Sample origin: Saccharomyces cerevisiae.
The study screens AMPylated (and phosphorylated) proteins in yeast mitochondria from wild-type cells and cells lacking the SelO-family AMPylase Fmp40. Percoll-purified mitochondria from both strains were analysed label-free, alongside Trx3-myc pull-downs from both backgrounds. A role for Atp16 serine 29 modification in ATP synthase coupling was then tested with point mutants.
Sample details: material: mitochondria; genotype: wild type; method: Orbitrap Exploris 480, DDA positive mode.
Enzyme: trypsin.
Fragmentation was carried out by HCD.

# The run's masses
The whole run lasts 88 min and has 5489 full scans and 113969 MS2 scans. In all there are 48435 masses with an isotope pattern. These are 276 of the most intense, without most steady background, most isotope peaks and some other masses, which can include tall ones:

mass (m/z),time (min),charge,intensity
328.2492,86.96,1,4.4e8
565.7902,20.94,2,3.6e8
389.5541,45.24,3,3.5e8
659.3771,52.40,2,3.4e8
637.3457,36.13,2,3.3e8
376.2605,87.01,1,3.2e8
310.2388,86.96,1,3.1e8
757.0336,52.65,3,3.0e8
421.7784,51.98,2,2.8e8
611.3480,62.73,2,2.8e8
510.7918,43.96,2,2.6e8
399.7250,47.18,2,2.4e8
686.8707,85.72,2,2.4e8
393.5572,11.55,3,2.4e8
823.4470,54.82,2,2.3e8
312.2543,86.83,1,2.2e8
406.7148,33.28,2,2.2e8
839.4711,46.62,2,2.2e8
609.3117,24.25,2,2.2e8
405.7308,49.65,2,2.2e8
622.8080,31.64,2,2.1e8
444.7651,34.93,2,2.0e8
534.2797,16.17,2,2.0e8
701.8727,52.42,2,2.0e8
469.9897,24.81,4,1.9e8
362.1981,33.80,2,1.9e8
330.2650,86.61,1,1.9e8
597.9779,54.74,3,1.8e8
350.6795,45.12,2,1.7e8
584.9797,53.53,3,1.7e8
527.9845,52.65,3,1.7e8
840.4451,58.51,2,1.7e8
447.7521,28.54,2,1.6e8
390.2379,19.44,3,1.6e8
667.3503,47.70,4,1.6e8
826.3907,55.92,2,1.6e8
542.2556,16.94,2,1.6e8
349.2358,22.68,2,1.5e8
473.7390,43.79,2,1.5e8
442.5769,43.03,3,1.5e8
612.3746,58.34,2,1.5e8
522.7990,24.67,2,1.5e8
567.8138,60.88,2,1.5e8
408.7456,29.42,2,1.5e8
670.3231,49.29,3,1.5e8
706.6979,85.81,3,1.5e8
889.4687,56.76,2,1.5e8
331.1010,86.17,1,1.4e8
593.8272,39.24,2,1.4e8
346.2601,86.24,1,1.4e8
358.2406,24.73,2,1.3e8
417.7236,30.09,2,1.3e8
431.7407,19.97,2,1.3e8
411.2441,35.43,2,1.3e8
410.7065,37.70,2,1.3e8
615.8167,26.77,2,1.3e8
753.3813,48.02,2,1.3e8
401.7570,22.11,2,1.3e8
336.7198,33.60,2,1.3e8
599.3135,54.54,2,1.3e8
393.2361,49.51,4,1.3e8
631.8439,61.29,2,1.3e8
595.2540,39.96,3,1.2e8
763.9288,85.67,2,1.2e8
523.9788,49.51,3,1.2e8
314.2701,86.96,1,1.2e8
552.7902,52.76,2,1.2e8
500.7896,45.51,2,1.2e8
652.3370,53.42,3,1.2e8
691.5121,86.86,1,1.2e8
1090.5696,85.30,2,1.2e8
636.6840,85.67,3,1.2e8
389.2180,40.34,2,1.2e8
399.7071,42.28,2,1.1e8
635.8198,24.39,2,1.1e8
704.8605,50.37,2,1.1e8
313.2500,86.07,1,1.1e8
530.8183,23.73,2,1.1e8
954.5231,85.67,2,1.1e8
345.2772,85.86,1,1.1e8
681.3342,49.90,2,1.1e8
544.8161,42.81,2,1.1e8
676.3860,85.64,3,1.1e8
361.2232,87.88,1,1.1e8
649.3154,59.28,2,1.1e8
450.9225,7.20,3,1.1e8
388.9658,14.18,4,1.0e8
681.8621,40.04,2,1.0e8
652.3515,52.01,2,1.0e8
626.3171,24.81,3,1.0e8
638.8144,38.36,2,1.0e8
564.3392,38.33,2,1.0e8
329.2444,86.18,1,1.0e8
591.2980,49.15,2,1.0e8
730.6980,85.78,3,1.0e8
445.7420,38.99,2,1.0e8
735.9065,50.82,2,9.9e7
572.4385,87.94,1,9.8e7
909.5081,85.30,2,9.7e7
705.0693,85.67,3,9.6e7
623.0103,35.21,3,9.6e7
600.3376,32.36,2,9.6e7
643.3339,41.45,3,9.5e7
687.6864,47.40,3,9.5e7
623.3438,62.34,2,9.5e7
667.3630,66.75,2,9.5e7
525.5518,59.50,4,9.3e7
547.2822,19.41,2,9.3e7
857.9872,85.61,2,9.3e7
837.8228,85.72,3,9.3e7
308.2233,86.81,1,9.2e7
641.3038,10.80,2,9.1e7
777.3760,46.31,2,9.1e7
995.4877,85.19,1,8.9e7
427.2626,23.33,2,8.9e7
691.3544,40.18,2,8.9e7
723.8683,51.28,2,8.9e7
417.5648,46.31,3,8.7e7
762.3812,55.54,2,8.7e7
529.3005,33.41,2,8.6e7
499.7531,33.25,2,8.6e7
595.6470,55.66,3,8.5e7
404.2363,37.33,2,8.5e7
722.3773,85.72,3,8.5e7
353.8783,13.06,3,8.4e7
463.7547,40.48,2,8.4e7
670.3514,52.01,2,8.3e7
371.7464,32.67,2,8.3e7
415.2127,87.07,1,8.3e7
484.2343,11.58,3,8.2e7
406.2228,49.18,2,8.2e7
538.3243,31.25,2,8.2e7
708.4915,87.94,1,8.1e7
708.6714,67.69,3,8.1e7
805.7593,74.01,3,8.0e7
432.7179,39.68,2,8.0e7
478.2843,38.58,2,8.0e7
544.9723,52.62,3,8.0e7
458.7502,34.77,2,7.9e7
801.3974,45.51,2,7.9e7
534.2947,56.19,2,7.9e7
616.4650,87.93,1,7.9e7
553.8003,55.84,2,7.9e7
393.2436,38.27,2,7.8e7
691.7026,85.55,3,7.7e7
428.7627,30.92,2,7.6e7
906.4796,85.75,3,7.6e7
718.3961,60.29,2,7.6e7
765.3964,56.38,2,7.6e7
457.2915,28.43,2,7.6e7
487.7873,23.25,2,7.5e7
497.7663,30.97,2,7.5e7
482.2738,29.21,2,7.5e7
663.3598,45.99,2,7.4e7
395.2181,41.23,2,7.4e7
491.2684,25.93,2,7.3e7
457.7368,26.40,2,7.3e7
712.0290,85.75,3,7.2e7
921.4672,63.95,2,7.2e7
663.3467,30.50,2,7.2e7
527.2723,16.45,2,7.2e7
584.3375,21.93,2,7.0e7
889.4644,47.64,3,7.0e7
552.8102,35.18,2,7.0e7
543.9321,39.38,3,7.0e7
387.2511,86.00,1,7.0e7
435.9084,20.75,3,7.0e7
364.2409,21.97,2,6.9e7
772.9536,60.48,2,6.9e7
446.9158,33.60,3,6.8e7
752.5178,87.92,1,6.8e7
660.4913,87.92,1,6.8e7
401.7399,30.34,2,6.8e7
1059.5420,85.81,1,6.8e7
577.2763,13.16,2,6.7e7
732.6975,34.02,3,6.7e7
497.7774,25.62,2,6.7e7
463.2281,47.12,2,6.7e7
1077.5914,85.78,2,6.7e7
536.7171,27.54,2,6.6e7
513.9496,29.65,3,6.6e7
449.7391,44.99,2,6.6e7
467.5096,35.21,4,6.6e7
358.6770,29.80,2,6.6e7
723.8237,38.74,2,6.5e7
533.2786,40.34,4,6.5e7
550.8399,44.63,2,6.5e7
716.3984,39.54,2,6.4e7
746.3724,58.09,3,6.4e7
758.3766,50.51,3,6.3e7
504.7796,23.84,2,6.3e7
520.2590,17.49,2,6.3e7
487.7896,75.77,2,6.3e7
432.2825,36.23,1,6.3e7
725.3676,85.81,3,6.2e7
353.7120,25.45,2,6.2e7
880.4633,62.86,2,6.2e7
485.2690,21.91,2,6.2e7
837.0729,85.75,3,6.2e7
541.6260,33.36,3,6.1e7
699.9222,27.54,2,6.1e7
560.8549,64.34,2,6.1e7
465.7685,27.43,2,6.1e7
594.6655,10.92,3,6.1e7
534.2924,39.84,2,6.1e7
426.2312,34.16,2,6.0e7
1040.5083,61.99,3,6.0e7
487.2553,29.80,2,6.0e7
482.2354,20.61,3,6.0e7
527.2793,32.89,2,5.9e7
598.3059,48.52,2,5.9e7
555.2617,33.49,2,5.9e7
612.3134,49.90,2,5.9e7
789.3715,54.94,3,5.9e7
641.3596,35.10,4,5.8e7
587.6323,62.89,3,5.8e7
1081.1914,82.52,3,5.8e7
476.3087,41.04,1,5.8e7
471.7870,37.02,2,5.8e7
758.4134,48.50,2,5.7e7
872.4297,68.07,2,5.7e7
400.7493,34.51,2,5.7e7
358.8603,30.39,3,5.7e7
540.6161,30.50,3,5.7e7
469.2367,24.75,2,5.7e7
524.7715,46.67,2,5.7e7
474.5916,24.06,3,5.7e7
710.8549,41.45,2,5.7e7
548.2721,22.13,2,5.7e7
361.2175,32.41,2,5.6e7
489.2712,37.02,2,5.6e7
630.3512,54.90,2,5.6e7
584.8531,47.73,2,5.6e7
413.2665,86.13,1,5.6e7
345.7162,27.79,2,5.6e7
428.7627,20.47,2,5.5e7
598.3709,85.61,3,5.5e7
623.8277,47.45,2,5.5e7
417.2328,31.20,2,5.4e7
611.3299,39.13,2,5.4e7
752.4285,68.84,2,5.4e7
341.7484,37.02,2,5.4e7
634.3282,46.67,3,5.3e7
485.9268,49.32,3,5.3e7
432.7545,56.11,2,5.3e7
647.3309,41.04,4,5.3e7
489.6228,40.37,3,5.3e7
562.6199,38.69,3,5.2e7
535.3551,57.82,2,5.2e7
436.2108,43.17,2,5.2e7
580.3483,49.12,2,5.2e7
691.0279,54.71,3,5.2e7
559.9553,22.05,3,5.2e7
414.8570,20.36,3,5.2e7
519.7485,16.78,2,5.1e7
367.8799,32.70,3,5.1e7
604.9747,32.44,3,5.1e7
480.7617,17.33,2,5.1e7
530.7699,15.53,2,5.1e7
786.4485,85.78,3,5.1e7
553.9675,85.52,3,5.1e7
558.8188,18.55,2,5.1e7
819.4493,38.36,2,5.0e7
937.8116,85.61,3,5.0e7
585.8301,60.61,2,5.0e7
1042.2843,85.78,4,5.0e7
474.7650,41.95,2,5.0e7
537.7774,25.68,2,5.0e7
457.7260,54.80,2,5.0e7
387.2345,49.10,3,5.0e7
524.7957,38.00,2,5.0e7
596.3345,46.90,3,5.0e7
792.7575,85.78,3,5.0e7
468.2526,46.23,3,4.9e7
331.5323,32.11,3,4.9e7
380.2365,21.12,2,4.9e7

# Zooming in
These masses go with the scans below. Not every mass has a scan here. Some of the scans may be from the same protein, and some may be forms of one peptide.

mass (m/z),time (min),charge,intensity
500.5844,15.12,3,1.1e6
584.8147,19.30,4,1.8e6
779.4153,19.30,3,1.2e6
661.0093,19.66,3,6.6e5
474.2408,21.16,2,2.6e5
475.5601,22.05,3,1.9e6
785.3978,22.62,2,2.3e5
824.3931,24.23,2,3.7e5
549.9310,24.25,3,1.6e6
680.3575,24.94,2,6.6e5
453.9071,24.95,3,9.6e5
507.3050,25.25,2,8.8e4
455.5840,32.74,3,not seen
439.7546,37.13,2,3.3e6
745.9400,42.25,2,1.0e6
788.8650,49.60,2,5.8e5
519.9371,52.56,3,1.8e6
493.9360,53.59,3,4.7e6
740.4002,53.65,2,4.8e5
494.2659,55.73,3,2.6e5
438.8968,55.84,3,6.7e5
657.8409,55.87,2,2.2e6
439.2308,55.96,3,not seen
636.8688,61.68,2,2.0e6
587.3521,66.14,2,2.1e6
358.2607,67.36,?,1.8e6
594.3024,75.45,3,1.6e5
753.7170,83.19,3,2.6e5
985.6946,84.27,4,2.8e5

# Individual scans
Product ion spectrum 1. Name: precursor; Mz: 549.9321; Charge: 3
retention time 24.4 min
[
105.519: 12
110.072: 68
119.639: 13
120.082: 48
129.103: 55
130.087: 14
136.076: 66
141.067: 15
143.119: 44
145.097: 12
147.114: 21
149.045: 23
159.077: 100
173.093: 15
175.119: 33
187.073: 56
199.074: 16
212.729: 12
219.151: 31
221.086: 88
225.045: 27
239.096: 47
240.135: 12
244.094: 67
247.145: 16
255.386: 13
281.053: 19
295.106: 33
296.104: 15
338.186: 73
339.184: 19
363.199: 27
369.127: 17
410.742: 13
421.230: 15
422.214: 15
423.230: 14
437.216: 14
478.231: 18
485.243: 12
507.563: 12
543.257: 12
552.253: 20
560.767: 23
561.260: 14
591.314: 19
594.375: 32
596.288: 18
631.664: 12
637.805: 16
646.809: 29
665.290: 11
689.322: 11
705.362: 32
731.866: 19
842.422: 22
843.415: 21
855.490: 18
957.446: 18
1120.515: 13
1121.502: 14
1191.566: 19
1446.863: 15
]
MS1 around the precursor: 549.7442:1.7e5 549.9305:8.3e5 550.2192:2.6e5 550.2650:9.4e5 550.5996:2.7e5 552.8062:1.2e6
Candidate: DAGLTAYNHNIDTSR, confident, 99%
Source protein: Biotin synthase, mitochondrial (BIO2, P32451)
Peak identities:
- imm H, 110.072
- imm Y, 136.076
- a2, 159.077
- y1, 175.119
- b2, 187.073
- b3, 244.094
- y3, 363.199
- y4, 478.231
- y5, 591.314
- y11-NH3^2, 637.805
- y6, 705.362
- y7, 842.422

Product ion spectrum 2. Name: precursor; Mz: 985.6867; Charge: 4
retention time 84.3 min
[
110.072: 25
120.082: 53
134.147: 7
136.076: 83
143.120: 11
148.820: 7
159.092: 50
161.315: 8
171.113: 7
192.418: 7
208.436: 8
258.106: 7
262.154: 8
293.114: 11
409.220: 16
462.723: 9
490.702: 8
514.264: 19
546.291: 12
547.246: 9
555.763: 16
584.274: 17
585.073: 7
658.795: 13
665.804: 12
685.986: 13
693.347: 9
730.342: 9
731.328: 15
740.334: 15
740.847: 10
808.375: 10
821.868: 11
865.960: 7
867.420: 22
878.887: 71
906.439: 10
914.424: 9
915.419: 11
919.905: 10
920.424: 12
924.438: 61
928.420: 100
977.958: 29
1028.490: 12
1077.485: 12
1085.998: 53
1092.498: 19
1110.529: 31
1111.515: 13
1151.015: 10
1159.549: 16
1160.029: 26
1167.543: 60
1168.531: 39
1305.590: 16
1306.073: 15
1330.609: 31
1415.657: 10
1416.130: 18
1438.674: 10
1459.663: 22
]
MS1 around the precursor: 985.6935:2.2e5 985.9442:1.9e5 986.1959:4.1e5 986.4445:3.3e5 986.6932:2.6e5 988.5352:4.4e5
Candidate: RLEDYNEATHSYYNVVTDFYEYGWGSSFHFSR, fairly confident, 90%
Source protein: Sterol 24-C-methyltransferase ERG6 (ERG6, P25087)
Peak identities:
- imm H, 110.072
- imm F, 120.082
- imm Y, 136.076
- imm W, 159.092
- y2, 262.154
- internal YE, 293.114
- y3, 409.220
- y8^2, 462.723
- b4, 514.264
- y4, 546.291
- y9-NH3^2, 547.246
- y9^2, 555.763
- y10^2, 584.274
- b11^2, 658.795
- y11^2, 665.804
- b17^3, 685.986
- y5, 693.347
- y12^2, 730.342
- b12-H2O^2, 731.328
- b12^2, 740.334
- b13^2, 821.868
- y7, 867.420
- b14^2, 878.887
- y8-H2O, 906.439
- b15-NH3^2, 919.905
- b7, 920.424
- y8, 924.438
- b15^2, 928.420
- b16^2, 977.958
- b17^2, 1028.490
- b18-NH3^2, 1077.485
- b18^2, 1085.998
- b9, 1092.498
- y9, 1110.529
- b19-NH3^2, 1151.015
- b19^2, 1159.549
- y10, 1167.543
- b21^2, 1305.590
- y11, 1330.609
- y23-H2O^2, 1415.657
- y23-NH3^2, 1416.130
- y12, 1459.663

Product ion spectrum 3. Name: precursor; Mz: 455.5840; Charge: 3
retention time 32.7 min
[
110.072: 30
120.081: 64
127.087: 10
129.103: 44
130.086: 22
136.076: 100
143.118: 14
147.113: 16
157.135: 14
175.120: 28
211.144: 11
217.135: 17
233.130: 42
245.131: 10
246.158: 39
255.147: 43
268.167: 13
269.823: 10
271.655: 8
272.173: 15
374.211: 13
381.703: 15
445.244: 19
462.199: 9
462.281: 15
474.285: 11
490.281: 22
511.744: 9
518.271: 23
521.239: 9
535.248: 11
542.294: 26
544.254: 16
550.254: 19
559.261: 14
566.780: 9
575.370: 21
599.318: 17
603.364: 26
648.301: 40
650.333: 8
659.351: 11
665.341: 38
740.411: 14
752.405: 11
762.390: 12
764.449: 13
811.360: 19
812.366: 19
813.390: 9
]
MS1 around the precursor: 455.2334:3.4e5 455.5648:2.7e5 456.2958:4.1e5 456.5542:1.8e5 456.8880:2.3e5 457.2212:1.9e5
Candidate: RGYLLYGPPGSGK, confident, 99%
Source protein: Mitochondrial chaperone BCS1 (BCS1, P32839)
Peak identities:
- y1-H2O, 129.103
- y1-NH3, 130.086
- imm Y, 136.076
- y1, 147.113
- y6^2, 271.655
- y5, 445.244
- b4, 490.281
- y6, 542.294
- a5, 575.370
- y7, 599.318
- b5, 603.364
- y8, 762.390

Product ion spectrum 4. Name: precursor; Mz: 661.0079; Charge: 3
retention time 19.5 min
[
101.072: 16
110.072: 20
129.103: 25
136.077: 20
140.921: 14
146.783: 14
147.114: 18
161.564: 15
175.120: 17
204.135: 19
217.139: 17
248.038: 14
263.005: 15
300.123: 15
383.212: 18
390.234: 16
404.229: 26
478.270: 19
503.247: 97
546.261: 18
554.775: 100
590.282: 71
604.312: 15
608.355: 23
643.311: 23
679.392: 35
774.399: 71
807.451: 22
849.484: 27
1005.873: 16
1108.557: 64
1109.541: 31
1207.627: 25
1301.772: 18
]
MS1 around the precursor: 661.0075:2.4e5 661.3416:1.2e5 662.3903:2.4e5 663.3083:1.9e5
Candidate: PGTRPVAQGEDVIASPSDGK, fairly confident, 90%
Source protein: Phosphatidylserine decarboxylase proenzyme 1, mitochondrial (PSD1, P39006)
Peak identities:
- imm Q, 101.072
- y1-H2O, 129.103
- y1, 147.114
- y2, 204.135
- internal PSD, 300.123
- b8^2, 404.229
- y5, 503.247
- b11-NH3^2, 546.261
- b11^2, 554.775
- y6, 590.282
- b12^2, 604.312
- b6, 608.355
- y7-H2O, 643.311
- b7, 679.392
- y8, 774.399
- b8, 807.451
- b11, 1108.557
- b12, 1207.627

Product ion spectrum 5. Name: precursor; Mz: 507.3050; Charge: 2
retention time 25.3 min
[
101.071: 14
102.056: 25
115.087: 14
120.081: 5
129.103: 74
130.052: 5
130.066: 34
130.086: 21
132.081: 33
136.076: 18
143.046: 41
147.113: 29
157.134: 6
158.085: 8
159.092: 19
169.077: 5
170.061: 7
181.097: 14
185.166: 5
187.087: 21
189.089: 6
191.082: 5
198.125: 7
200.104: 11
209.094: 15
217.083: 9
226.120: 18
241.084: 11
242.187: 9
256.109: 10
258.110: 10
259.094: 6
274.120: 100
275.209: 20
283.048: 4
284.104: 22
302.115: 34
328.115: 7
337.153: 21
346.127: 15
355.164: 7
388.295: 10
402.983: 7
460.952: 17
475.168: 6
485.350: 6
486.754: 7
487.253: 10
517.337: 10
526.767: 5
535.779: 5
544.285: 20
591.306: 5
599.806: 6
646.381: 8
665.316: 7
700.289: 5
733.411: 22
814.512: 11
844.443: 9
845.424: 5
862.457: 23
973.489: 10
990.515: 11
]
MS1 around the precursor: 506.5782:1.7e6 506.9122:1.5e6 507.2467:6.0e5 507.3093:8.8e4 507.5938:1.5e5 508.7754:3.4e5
Candidate: AQEVTPLKK, leaning, 80%
Source protein: Mitochondrial 2-methylisocitrate lyase ICL2 (ICL2, Q12031), if the peptide is right
Peak identities:
- imm Q, 101.071
- imm E, 102.056
- y1-H2O, 129.103
- y1-NH3, 130.086
- y1, 147.113
- b2, 200.104
- y2, 275.209
- y3, 388.295
- y4, 485.350
- y7, 814.512

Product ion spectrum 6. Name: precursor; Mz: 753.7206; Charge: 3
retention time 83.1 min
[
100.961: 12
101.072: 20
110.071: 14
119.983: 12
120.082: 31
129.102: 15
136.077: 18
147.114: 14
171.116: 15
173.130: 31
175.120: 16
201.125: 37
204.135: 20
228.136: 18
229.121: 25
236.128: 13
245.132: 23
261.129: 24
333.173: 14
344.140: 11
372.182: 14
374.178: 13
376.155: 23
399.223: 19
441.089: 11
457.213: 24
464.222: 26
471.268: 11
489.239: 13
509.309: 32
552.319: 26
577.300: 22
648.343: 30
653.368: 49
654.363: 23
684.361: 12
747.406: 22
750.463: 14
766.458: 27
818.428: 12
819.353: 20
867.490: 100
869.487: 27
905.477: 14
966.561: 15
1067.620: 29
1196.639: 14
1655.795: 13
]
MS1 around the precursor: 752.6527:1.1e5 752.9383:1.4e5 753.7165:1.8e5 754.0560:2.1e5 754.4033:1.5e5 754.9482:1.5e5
Candidate: M[+15.9949]IDIANGSPFETVTLTTLYR at M+1, leaning, 65%; or M[+15.9949]IDIAN[+0.9840]GSPFETVTLTTLYR, doubtful, 35%
Either deamidation, or the instrument picked a heavier isotope.
Source protein: Mitochondrial chaperone BCS1 (BCS1, P32839)
Peak identities for the leading candidate:
- imm F, 120.082
- imm Y, 136.077
- y1, 175.120
- b2, 261.129
- b3, 376.155
- b4, 489.239
- y4, 552.319
- y5, 653.368
- y6, 766.458
- y7, 867.490
- y8, 966.561
- y9, 1067.620
- y10, 1196.639

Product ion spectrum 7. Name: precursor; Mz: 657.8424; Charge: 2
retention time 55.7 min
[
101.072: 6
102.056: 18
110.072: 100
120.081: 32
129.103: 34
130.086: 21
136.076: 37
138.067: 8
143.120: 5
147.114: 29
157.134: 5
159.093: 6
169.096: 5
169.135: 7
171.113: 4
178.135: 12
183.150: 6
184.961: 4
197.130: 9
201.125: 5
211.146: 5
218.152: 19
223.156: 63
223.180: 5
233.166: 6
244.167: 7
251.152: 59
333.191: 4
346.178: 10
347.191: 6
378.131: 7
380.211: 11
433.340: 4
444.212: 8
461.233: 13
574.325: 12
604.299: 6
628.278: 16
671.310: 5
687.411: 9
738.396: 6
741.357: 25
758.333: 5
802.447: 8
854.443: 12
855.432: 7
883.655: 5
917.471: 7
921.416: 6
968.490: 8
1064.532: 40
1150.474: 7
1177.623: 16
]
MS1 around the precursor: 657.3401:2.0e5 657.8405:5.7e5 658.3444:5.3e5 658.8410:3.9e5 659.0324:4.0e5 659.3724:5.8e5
Candidate: HLFDDILNEAK, confident, 99%
Source protein: Mitochondrial chaperone BCS1 (BCS1, P32839)
Peak identities:
- imm E, 102.056
- imm H, 110.072
- imm F, 120.081
- y1-H2O, 129.103
- y1-NH3, 130.086
- y1, 147.114
- y2-NH3, 201.125
- y2, 218.152
- a2, 223.156
- b2, 251.152
- y3, 347.191
- internal FDD, 378.131
- b3-H2O, 380.211
- y4-NH3, 444.212
- y4, 461.233
- y5, 574.325
- b5, 628.278
- y6, 687.411
- b6, 741.357
- y7, 802.447
- b7, 854.443
- y8, 917.471
- b8, 968.490
- y9, 1064.532
- y10, 1177.623

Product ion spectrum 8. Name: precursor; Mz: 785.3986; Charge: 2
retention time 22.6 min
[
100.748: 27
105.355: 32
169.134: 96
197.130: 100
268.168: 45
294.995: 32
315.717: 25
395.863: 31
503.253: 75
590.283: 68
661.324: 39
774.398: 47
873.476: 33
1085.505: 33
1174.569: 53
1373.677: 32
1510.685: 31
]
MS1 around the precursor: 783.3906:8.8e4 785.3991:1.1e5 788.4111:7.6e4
Against scan 4, this peptide measures about 411.22 Da lighter. The peaks in common include scan 4's y5, y6 and y8. Moved by the same mass: scan 4's b6 to 197.130 (b2 here), b7 to 268.168 (b3 here).
Candidate: PVAQGEDVIASPSDGK, confident, 99%
Source protein: Phosphatidylserine decarboxylase proenzyme 1, mitochondrial (PSD1, P39006)
Peak identities:
- a2, 169.134
- b2, 197.130
- b3, 268.168
- y5, 503.253
- y6, 590.283
- y7, 661.324
- y8, 774.398
- y9, 873.476
- y12, 1174.569
- y14, 1373.677

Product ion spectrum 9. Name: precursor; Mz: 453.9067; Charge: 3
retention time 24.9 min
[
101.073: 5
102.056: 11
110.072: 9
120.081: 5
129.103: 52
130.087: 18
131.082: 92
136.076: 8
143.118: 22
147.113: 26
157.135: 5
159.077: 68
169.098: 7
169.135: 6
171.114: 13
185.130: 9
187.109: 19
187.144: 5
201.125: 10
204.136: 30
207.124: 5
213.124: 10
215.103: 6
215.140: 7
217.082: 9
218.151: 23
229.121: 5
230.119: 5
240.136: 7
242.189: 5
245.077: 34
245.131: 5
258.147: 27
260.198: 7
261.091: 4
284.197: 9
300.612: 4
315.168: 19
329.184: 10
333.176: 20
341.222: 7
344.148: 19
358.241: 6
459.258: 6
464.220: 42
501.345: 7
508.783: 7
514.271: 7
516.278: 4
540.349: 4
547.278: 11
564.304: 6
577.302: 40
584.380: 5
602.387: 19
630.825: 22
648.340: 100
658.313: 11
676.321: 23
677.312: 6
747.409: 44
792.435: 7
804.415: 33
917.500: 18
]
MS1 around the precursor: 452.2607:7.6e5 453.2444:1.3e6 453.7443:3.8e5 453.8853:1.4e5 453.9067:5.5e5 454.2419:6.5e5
Candidate: VDEVIKEAEEAK, confident, 99%
Source protein: Biotin synthase, mitochondrial (BIO2, P32451)
Peak identities:
- imm E, 102.056
- y1-H2O, 129.103
- y1-NH3, 130.087
- y1, 147.113
- a2, 187.109
- y2-NH3, 201.125
- b2, 215.103
- y2, 218.151
- y3-H2O, 329.184
- b3, 344.148
- y8^2, 459.258
- y9^2, 508.783
- y5, 547.278
- y10-H2O^2, 564.304
- y11^2, 630.825
- y6-H2O, 658.313
- y6, 676.321
- y7, 804.415
- y8, 917.500

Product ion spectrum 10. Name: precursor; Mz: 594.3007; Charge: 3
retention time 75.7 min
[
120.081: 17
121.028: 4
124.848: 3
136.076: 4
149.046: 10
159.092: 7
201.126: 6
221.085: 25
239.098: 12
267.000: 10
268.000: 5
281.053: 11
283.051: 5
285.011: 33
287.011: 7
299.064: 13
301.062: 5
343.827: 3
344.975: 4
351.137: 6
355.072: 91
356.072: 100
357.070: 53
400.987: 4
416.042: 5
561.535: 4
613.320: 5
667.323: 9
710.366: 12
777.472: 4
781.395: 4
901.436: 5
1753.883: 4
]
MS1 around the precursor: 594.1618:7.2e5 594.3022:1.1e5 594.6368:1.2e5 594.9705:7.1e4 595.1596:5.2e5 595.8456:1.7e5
Candidate: HFPGDLFSVAPYFQR, fairly confident, 90%
Source protein: Phosphatidylserine decarboxylase proenzyme 1, mitochondrial (PSD1, P39006)
Peak identities:
- imm F, 120.081
- imm Y, 136.076
- y4, 613.320
- b6, 667.323
- y5, 710.366
- y6, 781.395
- b8, 901.436

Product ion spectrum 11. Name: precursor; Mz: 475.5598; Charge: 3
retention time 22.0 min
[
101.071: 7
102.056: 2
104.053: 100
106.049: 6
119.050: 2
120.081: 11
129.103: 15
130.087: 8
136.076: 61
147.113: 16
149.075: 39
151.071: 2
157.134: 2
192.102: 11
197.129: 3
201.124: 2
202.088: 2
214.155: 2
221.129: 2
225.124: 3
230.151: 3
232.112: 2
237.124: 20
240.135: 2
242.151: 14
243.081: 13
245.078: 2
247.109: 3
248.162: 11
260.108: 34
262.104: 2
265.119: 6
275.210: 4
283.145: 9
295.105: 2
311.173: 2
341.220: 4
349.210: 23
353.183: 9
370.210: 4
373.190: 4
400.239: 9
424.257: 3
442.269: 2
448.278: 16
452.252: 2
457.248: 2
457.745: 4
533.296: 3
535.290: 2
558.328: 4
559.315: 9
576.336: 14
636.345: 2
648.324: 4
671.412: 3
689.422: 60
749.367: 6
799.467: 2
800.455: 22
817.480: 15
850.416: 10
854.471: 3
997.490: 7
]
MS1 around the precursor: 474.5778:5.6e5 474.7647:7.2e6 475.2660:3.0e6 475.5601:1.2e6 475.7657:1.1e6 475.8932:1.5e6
Candidate: YTYFTTDEEKK, confident, 99%
Source protein: Mitochondrial pyruvate carrier 1 (MPC1, P53157)
Peak identities:
- imm E, 102.056
- imm F, 120.081
- y1-H2O, 129.103
- y1-NH3, 130.087
- imm Y, 136.076
- y1, 147.113
- a2, 237.124
- b2-H2O, 247.109
- b2, 265.119
- y2, 275.210
- y4, 533.296
- y5, 648.324
- y6, 749.367
- y7, 850.416
- y8, 997.490
Likely co-fragmented peptide: MQLQVTTK, 2+, precursor 474.77. Ions: y2 248.162, b2 260.108, y3 349.210, b3 373.190, y4 448.278, y5 576.336, y6 689.422, y7 817.480

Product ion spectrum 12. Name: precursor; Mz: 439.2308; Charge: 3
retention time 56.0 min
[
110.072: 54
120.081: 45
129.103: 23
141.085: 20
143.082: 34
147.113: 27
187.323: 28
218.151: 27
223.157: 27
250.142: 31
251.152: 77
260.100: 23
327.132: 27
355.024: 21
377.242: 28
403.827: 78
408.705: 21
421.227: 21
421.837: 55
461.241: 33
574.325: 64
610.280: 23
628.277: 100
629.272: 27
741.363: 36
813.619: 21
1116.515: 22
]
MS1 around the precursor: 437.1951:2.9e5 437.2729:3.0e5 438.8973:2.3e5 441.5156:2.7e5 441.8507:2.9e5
Candidate: HLFDDILNEAK at M+1, confident, 99%
Source protein: Mitochondrial chaperone BCS1 (BCS1, P32839)
Peak identities:
- imm H, 110.072
- imm F, 120.081
- y1-H2O, 129.103
- y1, 147.113
- y2, 218.151
- a2, 223.157
- b2, 251.152
- y4, 461.241
- y5, 574.325
- b5, 628.277
- b6, 741.363

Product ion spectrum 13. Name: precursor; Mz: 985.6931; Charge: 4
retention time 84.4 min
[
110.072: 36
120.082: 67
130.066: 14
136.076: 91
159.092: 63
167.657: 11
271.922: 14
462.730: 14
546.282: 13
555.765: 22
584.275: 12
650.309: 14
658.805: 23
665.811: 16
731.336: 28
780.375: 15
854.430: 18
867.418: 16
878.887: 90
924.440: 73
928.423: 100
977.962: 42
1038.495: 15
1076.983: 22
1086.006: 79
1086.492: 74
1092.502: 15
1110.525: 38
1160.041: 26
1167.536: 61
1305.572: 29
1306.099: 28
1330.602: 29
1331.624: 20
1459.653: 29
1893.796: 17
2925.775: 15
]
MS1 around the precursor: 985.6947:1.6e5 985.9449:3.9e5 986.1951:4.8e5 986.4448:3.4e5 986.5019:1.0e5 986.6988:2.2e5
The same precursor as scan 2 and at about the same time. The peaks in common include scan 2's y8^2, y9, y9^2, y10, y10^2, y11, y11^2 and y12.
Candidate: RLEDYNEATHSYYNVVTDFYEYGWGSSFHFSR, fairly confident, 90%
Source protein: Sterol 24-C-methyltransferase ERG6 (ERG6, P25087)
Peak identities:
- imm H, 110.072
- imm F, 120.082
- imm Y, 136.076
- imm W, 159.092
- y8^2, 462.730
- y4, 546.282
- y9^2, 555.765
- y10^2, 584.275
- b11^2, 658.805
- y11^2, 665.811
- b12-H2O^2, 731.336
- y6, 780.375
- y7, 867.418
- b14^2, 878.887
- y8, 924.440
- b15^2, 928.423
- b16^2, 977.962
- b18-H2O^2, 1076.983
- b18^2, 1086.006
- b9, 1092.502
- y9, 1110.525
- y10, 1167.536
- b21^2, 1305.572
- y11, 1330.602
- y12, 1459.653

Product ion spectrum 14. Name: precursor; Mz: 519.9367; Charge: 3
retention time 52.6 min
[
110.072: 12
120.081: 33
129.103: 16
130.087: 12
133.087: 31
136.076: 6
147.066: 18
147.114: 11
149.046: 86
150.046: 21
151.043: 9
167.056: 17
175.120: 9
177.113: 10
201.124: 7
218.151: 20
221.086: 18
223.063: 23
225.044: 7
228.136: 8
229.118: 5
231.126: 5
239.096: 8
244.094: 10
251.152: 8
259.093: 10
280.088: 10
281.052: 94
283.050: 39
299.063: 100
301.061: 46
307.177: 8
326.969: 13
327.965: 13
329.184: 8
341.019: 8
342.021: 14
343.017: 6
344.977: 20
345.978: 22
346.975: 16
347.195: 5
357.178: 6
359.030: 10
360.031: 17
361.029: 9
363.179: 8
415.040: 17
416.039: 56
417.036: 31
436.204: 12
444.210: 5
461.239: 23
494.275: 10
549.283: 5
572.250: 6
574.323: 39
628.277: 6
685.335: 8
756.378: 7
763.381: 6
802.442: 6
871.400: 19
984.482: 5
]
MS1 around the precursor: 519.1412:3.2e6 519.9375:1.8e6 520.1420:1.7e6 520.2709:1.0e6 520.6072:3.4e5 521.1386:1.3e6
Relative to scan 7, the neutral mass is about 243.12 Da heavier. Shared peaks include scan 7's y1, y2, y3, y4, y5 and y7. Moved by the same mass: that scan's b2 to 494.275 (b4 here), b5 to 871.400 (b7 here), b6 to 984.482 (b8 here).
Candidate: DKHLFDDILNEAK, confident, 99%
Source protein: Mitochondrial chaperone BCS1 (BCS1, P32839)
Peak identities:
- imm H, 110.072
- imm F, 120.081
- y1-H2O, 129.103
- y1-NH3, 130.087
- y1, 147.114
- y2-NH3, 201.124
- y2, 218.151
- y4^2, 231.126
- y3-H2O, 329.184
- y3, 347.195
- internal LNE, 357.178
- b3-H2O, 363.179
- b7^2, 436.204
- y4-NH3, 444.210
- y4, 461.239
- b4, 494.275
- b9^2, 549.283
- y5, 574.323
- b6, 756.378
- y7, 802.442
- b7, 871.400
- b8, 984.482

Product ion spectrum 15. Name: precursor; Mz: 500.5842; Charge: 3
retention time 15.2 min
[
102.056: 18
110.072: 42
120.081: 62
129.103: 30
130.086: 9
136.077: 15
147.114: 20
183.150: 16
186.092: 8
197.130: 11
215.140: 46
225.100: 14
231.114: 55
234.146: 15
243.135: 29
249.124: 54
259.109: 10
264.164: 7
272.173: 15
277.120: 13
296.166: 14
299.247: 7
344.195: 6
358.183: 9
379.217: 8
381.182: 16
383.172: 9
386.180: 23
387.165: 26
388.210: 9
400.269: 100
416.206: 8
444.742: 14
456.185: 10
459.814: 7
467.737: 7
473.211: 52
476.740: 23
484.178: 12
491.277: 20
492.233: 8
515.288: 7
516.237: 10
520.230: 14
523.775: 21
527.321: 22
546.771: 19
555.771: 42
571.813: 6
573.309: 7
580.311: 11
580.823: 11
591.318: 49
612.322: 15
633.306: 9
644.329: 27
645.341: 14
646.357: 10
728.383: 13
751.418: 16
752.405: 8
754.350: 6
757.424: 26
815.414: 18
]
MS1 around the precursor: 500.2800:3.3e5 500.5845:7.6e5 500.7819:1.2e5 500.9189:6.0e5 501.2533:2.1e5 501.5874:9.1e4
Candidate: EFLGTHSHPLM[+15.9949]SK, confident, 99%
Source protein: Phosphatidylserine decarboxylase proenzyme 1, mitochondrial (PSD1, P39006)
Peak identities:
- a1, 102.056
- imm H, 110.072
- imm F, 120.081
- y1-H2O, 129.103
- y1-NH3, 130.086
- y1, 147.114
- y2, 234.146
- a2, 249.124
- b2-H2O, 259.109
- y5-CH4SO^2, 264.164
- b2, 277.120
- y5^2, 296.166
- internal PLM[+15.9949], 358.183
- y3, 381.182
- internal GTHS, 383.172
- y8-CH4SO^2, 444.742
- y8-H2O^2, 467.737
- y8^2, 476.740
- y10-CH4SO^2, 523.775
- y5-CH4SO, 527.321
- y10-H2O^2, 546.771
- y10^2, 555.771
- y5-H2O, 573.309
- y5, 591.318
- y11^2, 612.322
- y6, 728.383
- y7-CH4SO, 751.418
- b7-H2O, 754.350
- y7, 815.414

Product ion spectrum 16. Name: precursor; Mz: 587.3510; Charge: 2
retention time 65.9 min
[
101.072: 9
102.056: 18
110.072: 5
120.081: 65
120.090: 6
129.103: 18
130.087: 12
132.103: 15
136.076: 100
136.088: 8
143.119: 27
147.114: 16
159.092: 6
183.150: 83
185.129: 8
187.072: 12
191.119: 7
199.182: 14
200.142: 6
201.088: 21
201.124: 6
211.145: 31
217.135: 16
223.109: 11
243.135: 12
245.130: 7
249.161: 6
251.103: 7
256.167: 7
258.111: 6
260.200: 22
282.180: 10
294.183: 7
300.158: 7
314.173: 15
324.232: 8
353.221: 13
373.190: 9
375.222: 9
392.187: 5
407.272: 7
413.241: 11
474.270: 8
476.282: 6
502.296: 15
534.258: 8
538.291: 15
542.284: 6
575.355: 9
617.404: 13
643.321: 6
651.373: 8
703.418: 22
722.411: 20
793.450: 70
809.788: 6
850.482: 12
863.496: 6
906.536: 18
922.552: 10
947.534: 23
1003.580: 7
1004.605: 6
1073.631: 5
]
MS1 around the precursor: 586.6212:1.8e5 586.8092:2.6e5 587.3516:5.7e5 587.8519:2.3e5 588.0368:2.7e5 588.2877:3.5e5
Candidate: GIPIAAIYDLK, confident, 99%
Source protein: Mitochondrial pyruvate carrier 1 (MPC1, P53157)
Peak identities:
- y1-H2O, 129.103
- y1-NH3, 130.087
- imm Y, 136.076
- a2, 143.119
- y1, 147.114
- internal IAA, 256.167
- y2, 260.200
- internal PIA, 282.180
- internal IPI, 324.232
- internal PIAA, 353.221
- y3, 375.222
- y9^2, 502.296
- y4, 538.291
- y5, 651.373
- y6, 722.411
- y7, 793.450
- y8, 906.536
- y9, 1003.580

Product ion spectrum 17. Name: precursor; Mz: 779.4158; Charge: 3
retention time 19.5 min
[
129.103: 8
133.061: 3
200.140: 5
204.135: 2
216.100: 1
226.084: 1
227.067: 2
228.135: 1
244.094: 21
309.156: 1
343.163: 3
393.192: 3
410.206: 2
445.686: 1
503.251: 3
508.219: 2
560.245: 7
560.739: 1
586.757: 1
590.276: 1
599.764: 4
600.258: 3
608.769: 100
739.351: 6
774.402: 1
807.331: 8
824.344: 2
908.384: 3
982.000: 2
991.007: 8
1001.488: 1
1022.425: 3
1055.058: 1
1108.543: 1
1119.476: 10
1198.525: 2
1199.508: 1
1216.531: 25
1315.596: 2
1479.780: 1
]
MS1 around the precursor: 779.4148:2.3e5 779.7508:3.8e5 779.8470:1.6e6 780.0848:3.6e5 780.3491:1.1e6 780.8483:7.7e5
Against scan 4, this peptide measures about 355.22 Da heavier. The peaks in common include scan 4's y2, y5, y6 and y8.
Candidate: NIKPGTRPVAQGEDVIASPSDGK, fairly confident, 90%
Source protein: Phosphatidylserine decarboxylase proenzyme 1, mitochondrial (PSD1, P39006)
Peak identities:
- y1-H2O, 129.103
- a2, 200.140
- y2, 204.135
- b2, 228.135
- y5, 503.251
- y6, 590.276
- y8, 774.402
- y20-H2O^2, 982.000
- y20^2, 991.007
- y21^2, 1055.058

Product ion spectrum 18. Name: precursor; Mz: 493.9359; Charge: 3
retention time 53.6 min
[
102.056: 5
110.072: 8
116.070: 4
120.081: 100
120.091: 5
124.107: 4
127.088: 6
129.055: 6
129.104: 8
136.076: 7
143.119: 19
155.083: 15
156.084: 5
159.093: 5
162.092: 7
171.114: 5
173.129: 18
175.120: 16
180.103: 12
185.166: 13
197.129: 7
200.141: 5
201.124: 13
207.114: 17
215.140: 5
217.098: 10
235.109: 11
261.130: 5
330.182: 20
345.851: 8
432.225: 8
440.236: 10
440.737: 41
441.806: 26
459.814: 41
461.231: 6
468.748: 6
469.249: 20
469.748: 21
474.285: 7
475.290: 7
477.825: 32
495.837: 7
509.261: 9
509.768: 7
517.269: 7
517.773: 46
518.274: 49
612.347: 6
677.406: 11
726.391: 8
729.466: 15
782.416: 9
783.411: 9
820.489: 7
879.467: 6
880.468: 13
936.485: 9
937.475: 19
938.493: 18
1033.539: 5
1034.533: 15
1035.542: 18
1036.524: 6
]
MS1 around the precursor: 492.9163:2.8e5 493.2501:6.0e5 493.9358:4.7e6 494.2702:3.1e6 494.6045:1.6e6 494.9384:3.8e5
Candidate: FSLVPGPGNHWIR, confident, 99%
Source protein: Mitochondrial chaperone BCS1 (BCS1, P32839)
Peak identities:
- imm H, 110.072
- imm F, 120.081
- imm W, 159.093
- y1, 175.120
- a2, 207.114
- b2-H2O, 217.098
- b2, 235.109
- b3-H2O, 330.182
- y7^2, 440.236
- y8^2, 468.748
- y3, 474.285
- y9^2, 517.269
- y6, 782.416
- y7, 879.467
- y8, 936.485
- y9, 1033.539

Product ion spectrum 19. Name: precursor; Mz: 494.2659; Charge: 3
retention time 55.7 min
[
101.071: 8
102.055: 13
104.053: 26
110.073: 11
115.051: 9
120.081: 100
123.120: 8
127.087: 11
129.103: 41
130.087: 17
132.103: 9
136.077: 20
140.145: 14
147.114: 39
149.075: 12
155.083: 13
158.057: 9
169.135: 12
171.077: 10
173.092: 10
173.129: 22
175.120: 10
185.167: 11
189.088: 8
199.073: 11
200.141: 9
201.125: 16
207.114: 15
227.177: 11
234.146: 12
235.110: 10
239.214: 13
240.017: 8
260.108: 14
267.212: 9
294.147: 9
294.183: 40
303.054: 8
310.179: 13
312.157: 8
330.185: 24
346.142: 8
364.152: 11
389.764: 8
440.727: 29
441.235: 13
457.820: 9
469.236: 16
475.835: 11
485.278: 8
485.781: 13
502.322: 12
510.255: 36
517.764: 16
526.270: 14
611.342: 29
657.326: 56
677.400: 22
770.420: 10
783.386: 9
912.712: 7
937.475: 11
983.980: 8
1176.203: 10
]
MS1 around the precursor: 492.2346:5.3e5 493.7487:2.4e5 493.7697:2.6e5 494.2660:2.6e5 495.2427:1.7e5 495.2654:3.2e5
Against scan 18, this peptide measures about 0.99 Da heavier. The peaks in common include that scan's b2 and y1. Moved by the same mass, divided by the ion's charge: that scan's y7^2 to 440.727, y8 to 937.475, y8^2 to 469.236, y9^2 to 517.764.
Candidate: FSLVPGPGN[+0.9840]HWIR, confident, 98%
Source protein: Mitochondrial chaperone BCS1 (BCS1, P32839)
Peak identities:
- imm H, 110.073
- imm F, 120.081
- y1, 175.120
- a2, 207.114
- b2, 235.110
- b3-H2O, 330.185
- y7^2, 440.727
- y8^2, 469.236
- y9^2, 517.764
- y4, 611.342
- y6, 783.386
- y8, 937.475

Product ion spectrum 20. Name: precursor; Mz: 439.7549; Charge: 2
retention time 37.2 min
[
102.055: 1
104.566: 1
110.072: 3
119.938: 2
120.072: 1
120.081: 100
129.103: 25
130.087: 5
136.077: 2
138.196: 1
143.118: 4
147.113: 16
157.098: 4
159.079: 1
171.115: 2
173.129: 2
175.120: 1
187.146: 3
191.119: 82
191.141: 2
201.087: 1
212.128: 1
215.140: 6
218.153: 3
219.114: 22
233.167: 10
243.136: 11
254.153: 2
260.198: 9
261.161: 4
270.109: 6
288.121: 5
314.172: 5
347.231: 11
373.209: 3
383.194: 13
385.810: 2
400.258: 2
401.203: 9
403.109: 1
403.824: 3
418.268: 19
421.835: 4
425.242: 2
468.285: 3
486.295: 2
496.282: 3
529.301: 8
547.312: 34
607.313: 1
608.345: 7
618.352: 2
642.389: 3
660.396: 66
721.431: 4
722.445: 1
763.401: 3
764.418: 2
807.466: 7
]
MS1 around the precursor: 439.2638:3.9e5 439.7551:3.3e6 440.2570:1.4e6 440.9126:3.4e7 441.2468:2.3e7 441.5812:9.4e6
Candidate: AFLEASIK, confident, 99%
Source protein: Mitochondrial 2-methylisocitrate lyase ICL2 (ICL2, Q12031)
Peak identities:
- imm E, 102.055
- imm F, 120.081
- y1-H2O, 129.103
- y1-NH3, 130.087
- y1, 147.113
- internal AS, 159.079
- a2, 191.119
- internal EA, 201.087
- internal LE-CO, 215.140
- b2, 219.114
- internal FL-CO, 233.167
- internal LE, 243.136
- y2, 260.198
- internal FL, 261.161
- internal EAS-H2O, 270.109
- internal EAS, 288.121
- internal LEA, 314.172
- y3, 347.231
- y4-H2O, 400.258
- internal LEAS, 401.203
- y4, 418.268
- y5-H2O, 529.301
- y5, 547.312
- y6-H2O, 642.389
- y6, 660.396
- y7, 807.466

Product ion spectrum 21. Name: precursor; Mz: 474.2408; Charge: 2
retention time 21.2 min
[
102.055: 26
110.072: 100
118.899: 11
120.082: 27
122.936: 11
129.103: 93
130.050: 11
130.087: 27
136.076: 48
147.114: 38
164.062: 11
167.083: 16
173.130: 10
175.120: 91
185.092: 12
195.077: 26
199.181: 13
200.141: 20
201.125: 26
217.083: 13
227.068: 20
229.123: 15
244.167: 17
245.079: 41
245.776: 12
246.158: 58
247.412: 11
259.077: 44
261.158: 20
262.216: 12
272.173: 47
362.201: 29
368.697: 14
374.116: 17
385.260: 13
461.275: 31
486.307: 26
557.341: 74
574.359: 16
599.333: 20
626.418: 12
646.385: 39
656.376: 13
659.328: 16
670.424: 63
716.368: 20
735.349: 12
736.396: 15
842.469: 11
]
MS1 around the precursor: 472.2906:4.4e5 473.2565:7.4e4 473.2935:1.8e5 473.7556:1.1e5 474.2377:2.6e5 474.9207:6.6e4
Candidate: [+42.0106]-SDEIVTNK, confident, 99%
Source protein: Protein YIM1 (YIM1, P28625)
Peak identities:
- a1, 102.055
- y1-H2O, 129.103
- b1, 130.050
- y1-NH3, 130.087
- y1, 147.114
- a2, 217.083
- b2-H2O, 227.068
- b2, 245.079
- y2, 261.158
- y3, 362.201
- b3, 374.116
- y4, 461.275
- y5-NH3, 557.341
- y5, 574.359

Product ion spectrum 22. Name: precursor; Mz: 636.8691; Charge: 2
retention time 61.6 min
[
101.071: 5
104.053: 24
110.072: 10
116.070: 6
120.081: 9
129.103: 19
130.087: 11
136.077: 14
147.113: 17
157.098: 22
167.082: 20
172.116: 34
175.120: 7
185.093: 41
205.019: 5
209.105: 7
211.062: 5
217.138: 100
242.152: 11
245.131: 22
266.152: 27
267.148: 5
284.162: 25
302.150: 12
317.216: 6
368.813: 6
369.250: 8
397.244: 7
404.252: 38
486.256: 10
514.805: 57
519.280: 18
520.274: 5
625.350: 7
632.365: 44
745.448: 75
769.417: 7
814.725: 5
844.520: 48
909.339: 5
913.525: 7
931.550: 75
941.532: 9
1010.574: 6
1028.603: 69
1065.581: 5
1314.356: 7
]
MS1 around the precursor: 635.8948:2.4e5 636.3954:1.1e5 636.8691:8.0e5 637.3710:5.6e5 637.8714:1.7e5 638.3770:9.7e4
Candidate: MLPSVILDSGIK, confident, 99%
Source protein: Mitochondrial chaperone BCS1 (BCS1, P32839)
Peak identities:
- imm M, 104.053
- y1-H2O, 129.103
- y1-NH3, 130.087
- y1, 147.113
- internal PS-CO, 157.098
- internal PS-H2O, 167.082
- internal PS, 185.093
- a2, 217.138
- b2, 245.131
- internal PSV-H2O, 266.152
- internal PSV, 284.162
- y3, 317.216
- internal LPSV, 397.244
- y4, 404.252
- y10^2, 514.805
- y5, 519.280
- y6, 632.365
- y7, 745.448
- y8, 844.520
- y9, 931.550
- y10, 1028.603

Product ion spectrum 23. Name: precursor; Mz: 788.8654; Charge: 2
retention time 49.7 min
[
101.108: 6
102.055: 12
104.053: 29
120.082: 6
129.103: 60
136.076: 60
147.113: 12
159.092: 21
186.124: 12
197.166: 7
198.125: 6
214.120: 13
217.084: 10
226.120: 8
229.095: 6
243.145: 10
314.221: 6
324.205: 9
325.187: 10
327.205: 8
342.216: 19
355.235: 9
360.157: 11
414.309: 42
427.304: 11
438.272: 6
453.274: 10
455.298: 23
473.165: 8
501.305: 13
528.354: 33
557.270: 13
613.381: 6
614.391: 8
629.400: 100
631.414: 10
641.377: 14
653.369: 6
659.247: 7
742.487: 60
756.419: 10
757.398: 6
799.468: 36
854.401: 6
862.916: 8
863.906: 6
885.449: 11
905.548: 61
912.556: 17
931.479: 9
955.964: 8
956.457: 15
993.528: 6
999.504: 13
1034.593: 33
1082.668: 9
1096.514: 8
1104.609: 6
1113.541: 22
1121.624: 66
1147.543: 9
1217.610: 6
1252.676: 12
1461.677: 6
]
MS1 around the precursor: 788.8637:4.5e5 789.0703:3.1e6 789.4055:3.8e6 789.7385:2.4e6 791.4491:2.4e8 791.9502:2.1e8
Candidate: [-17.0265]-QFTASEFESYKEK, tentative, 60%
Source protein: Mitochondrial 2-methylisocitrate lyase ICL2 (ICL2, Q12031), if the peptide is right
Peak identities:
- imm K, 101.108
- imm E, 102.055
- imm F, 120.082
- y1-H2O, 129.103
- imm Y, 136.076
- y1, 147.113
- b3, 360.157

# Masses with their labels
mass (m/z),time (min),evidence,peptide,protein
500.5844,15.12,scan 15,EFLGTHSHPLM[+15.9949]SK,PSD1
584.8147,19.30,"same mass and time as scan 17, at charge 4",NIKPGTRPVAQGEDVIASPSDGK,PSD1
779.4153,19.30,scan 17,NIKPGTRPVAQGEDVIASPSDGK,PSD1
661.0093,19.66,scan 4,PGTRPVAQGEDVIASPSDGK,PSD1
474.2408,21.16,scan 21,[+42.0106]-SDEIVTNK,YIM1
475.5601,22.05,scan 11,YTYFTTDEEKK,MPC1
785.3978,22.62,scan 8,PVAQGEDVIASPSDGK,PSD1
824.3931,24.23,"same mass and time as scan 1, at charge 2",DAGLTAYNHNIDTSR,BIO2
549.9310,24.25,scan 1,DAGLTAYNHNIDTSR,BIO2
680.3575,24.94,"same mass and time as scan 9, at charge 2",VDEVIKEAEEAK,BIO2
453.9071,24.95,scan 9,VDEVIKEAEEAK,BIO2
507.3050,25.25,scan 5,AQEVTPLKK (uncertain),"ICL2, if the peptide is right"
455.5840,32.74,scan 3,RGYLLYGPPGSGK,BCS1
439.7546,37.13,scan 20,AFLEASIK,ICL2
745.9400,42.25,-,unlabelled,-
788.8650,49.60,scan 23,[-17.0265]-QFTASEFESYKEK (uncertain),"ICL2, if the peptide is right"
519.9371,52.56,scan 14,DKHLFDDILNEAK,BCS1
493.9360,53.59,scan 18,FSLVPGPGNHWIR,BCS1
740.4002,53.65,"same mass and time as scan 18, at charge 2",FSLVPGPGNHWIR,BCS1
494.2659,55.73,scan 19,FSLVPGPGN[+0.9840]HWIR,BCS1
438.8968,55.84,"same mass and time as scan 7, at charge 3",HLFDDILNEAK,BCS1
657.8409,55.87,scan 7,HLFDDILNEAK,BCS1
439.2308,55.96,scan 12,HLFDDILNEAK at M+1,BCS1
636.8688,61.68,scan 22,MLPSVILDSGIK,BCS1
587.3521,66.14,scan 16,GIPIAAIYDLK,MPC1
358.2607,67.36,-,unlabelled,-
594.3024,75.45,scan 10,HFPGDLFSVAPYFQR,PSD1
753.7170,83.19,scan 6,M[+15.9949]IDIANGSPFETVTLTTLYR at M+1 (uncertain),BCS1
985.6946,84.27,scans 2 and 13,RLEDYNEATHSYYNVVTDFYEYGWGSSFHFSR,ERG6

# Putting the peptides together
- Scans 1 and 9: 2 peptides of Biotin synthase, mitochondrial (BIO2, P32451). These scans cover residues 124-135 and 192-206 of its 375 residues.
- Scans 3, 6, 7, 12, 14, 18, 19 and 22: 6 peptides of Mitochondrial chaperone BCS1 (BCS1, P32839). These scans cover residues 132-144, 160-192, 224-235 and 261-273 of its 456 residues.
- Scans 4, 8, 10, 15 and 17: 5 peptides of Phosphatidylserine decarboxylase proenzyme 1, mitochondrial (PSD1, P39006). These scans cover residues 190-212, 238-250 and 360-374 of its 500 residues.
- Scans 11 and 16: 2 peptides of Mitochondrial pyruvate carrier 1 (MPC1, P53157). These scans cover residues 39-49 and 105-115 of its 130 residues.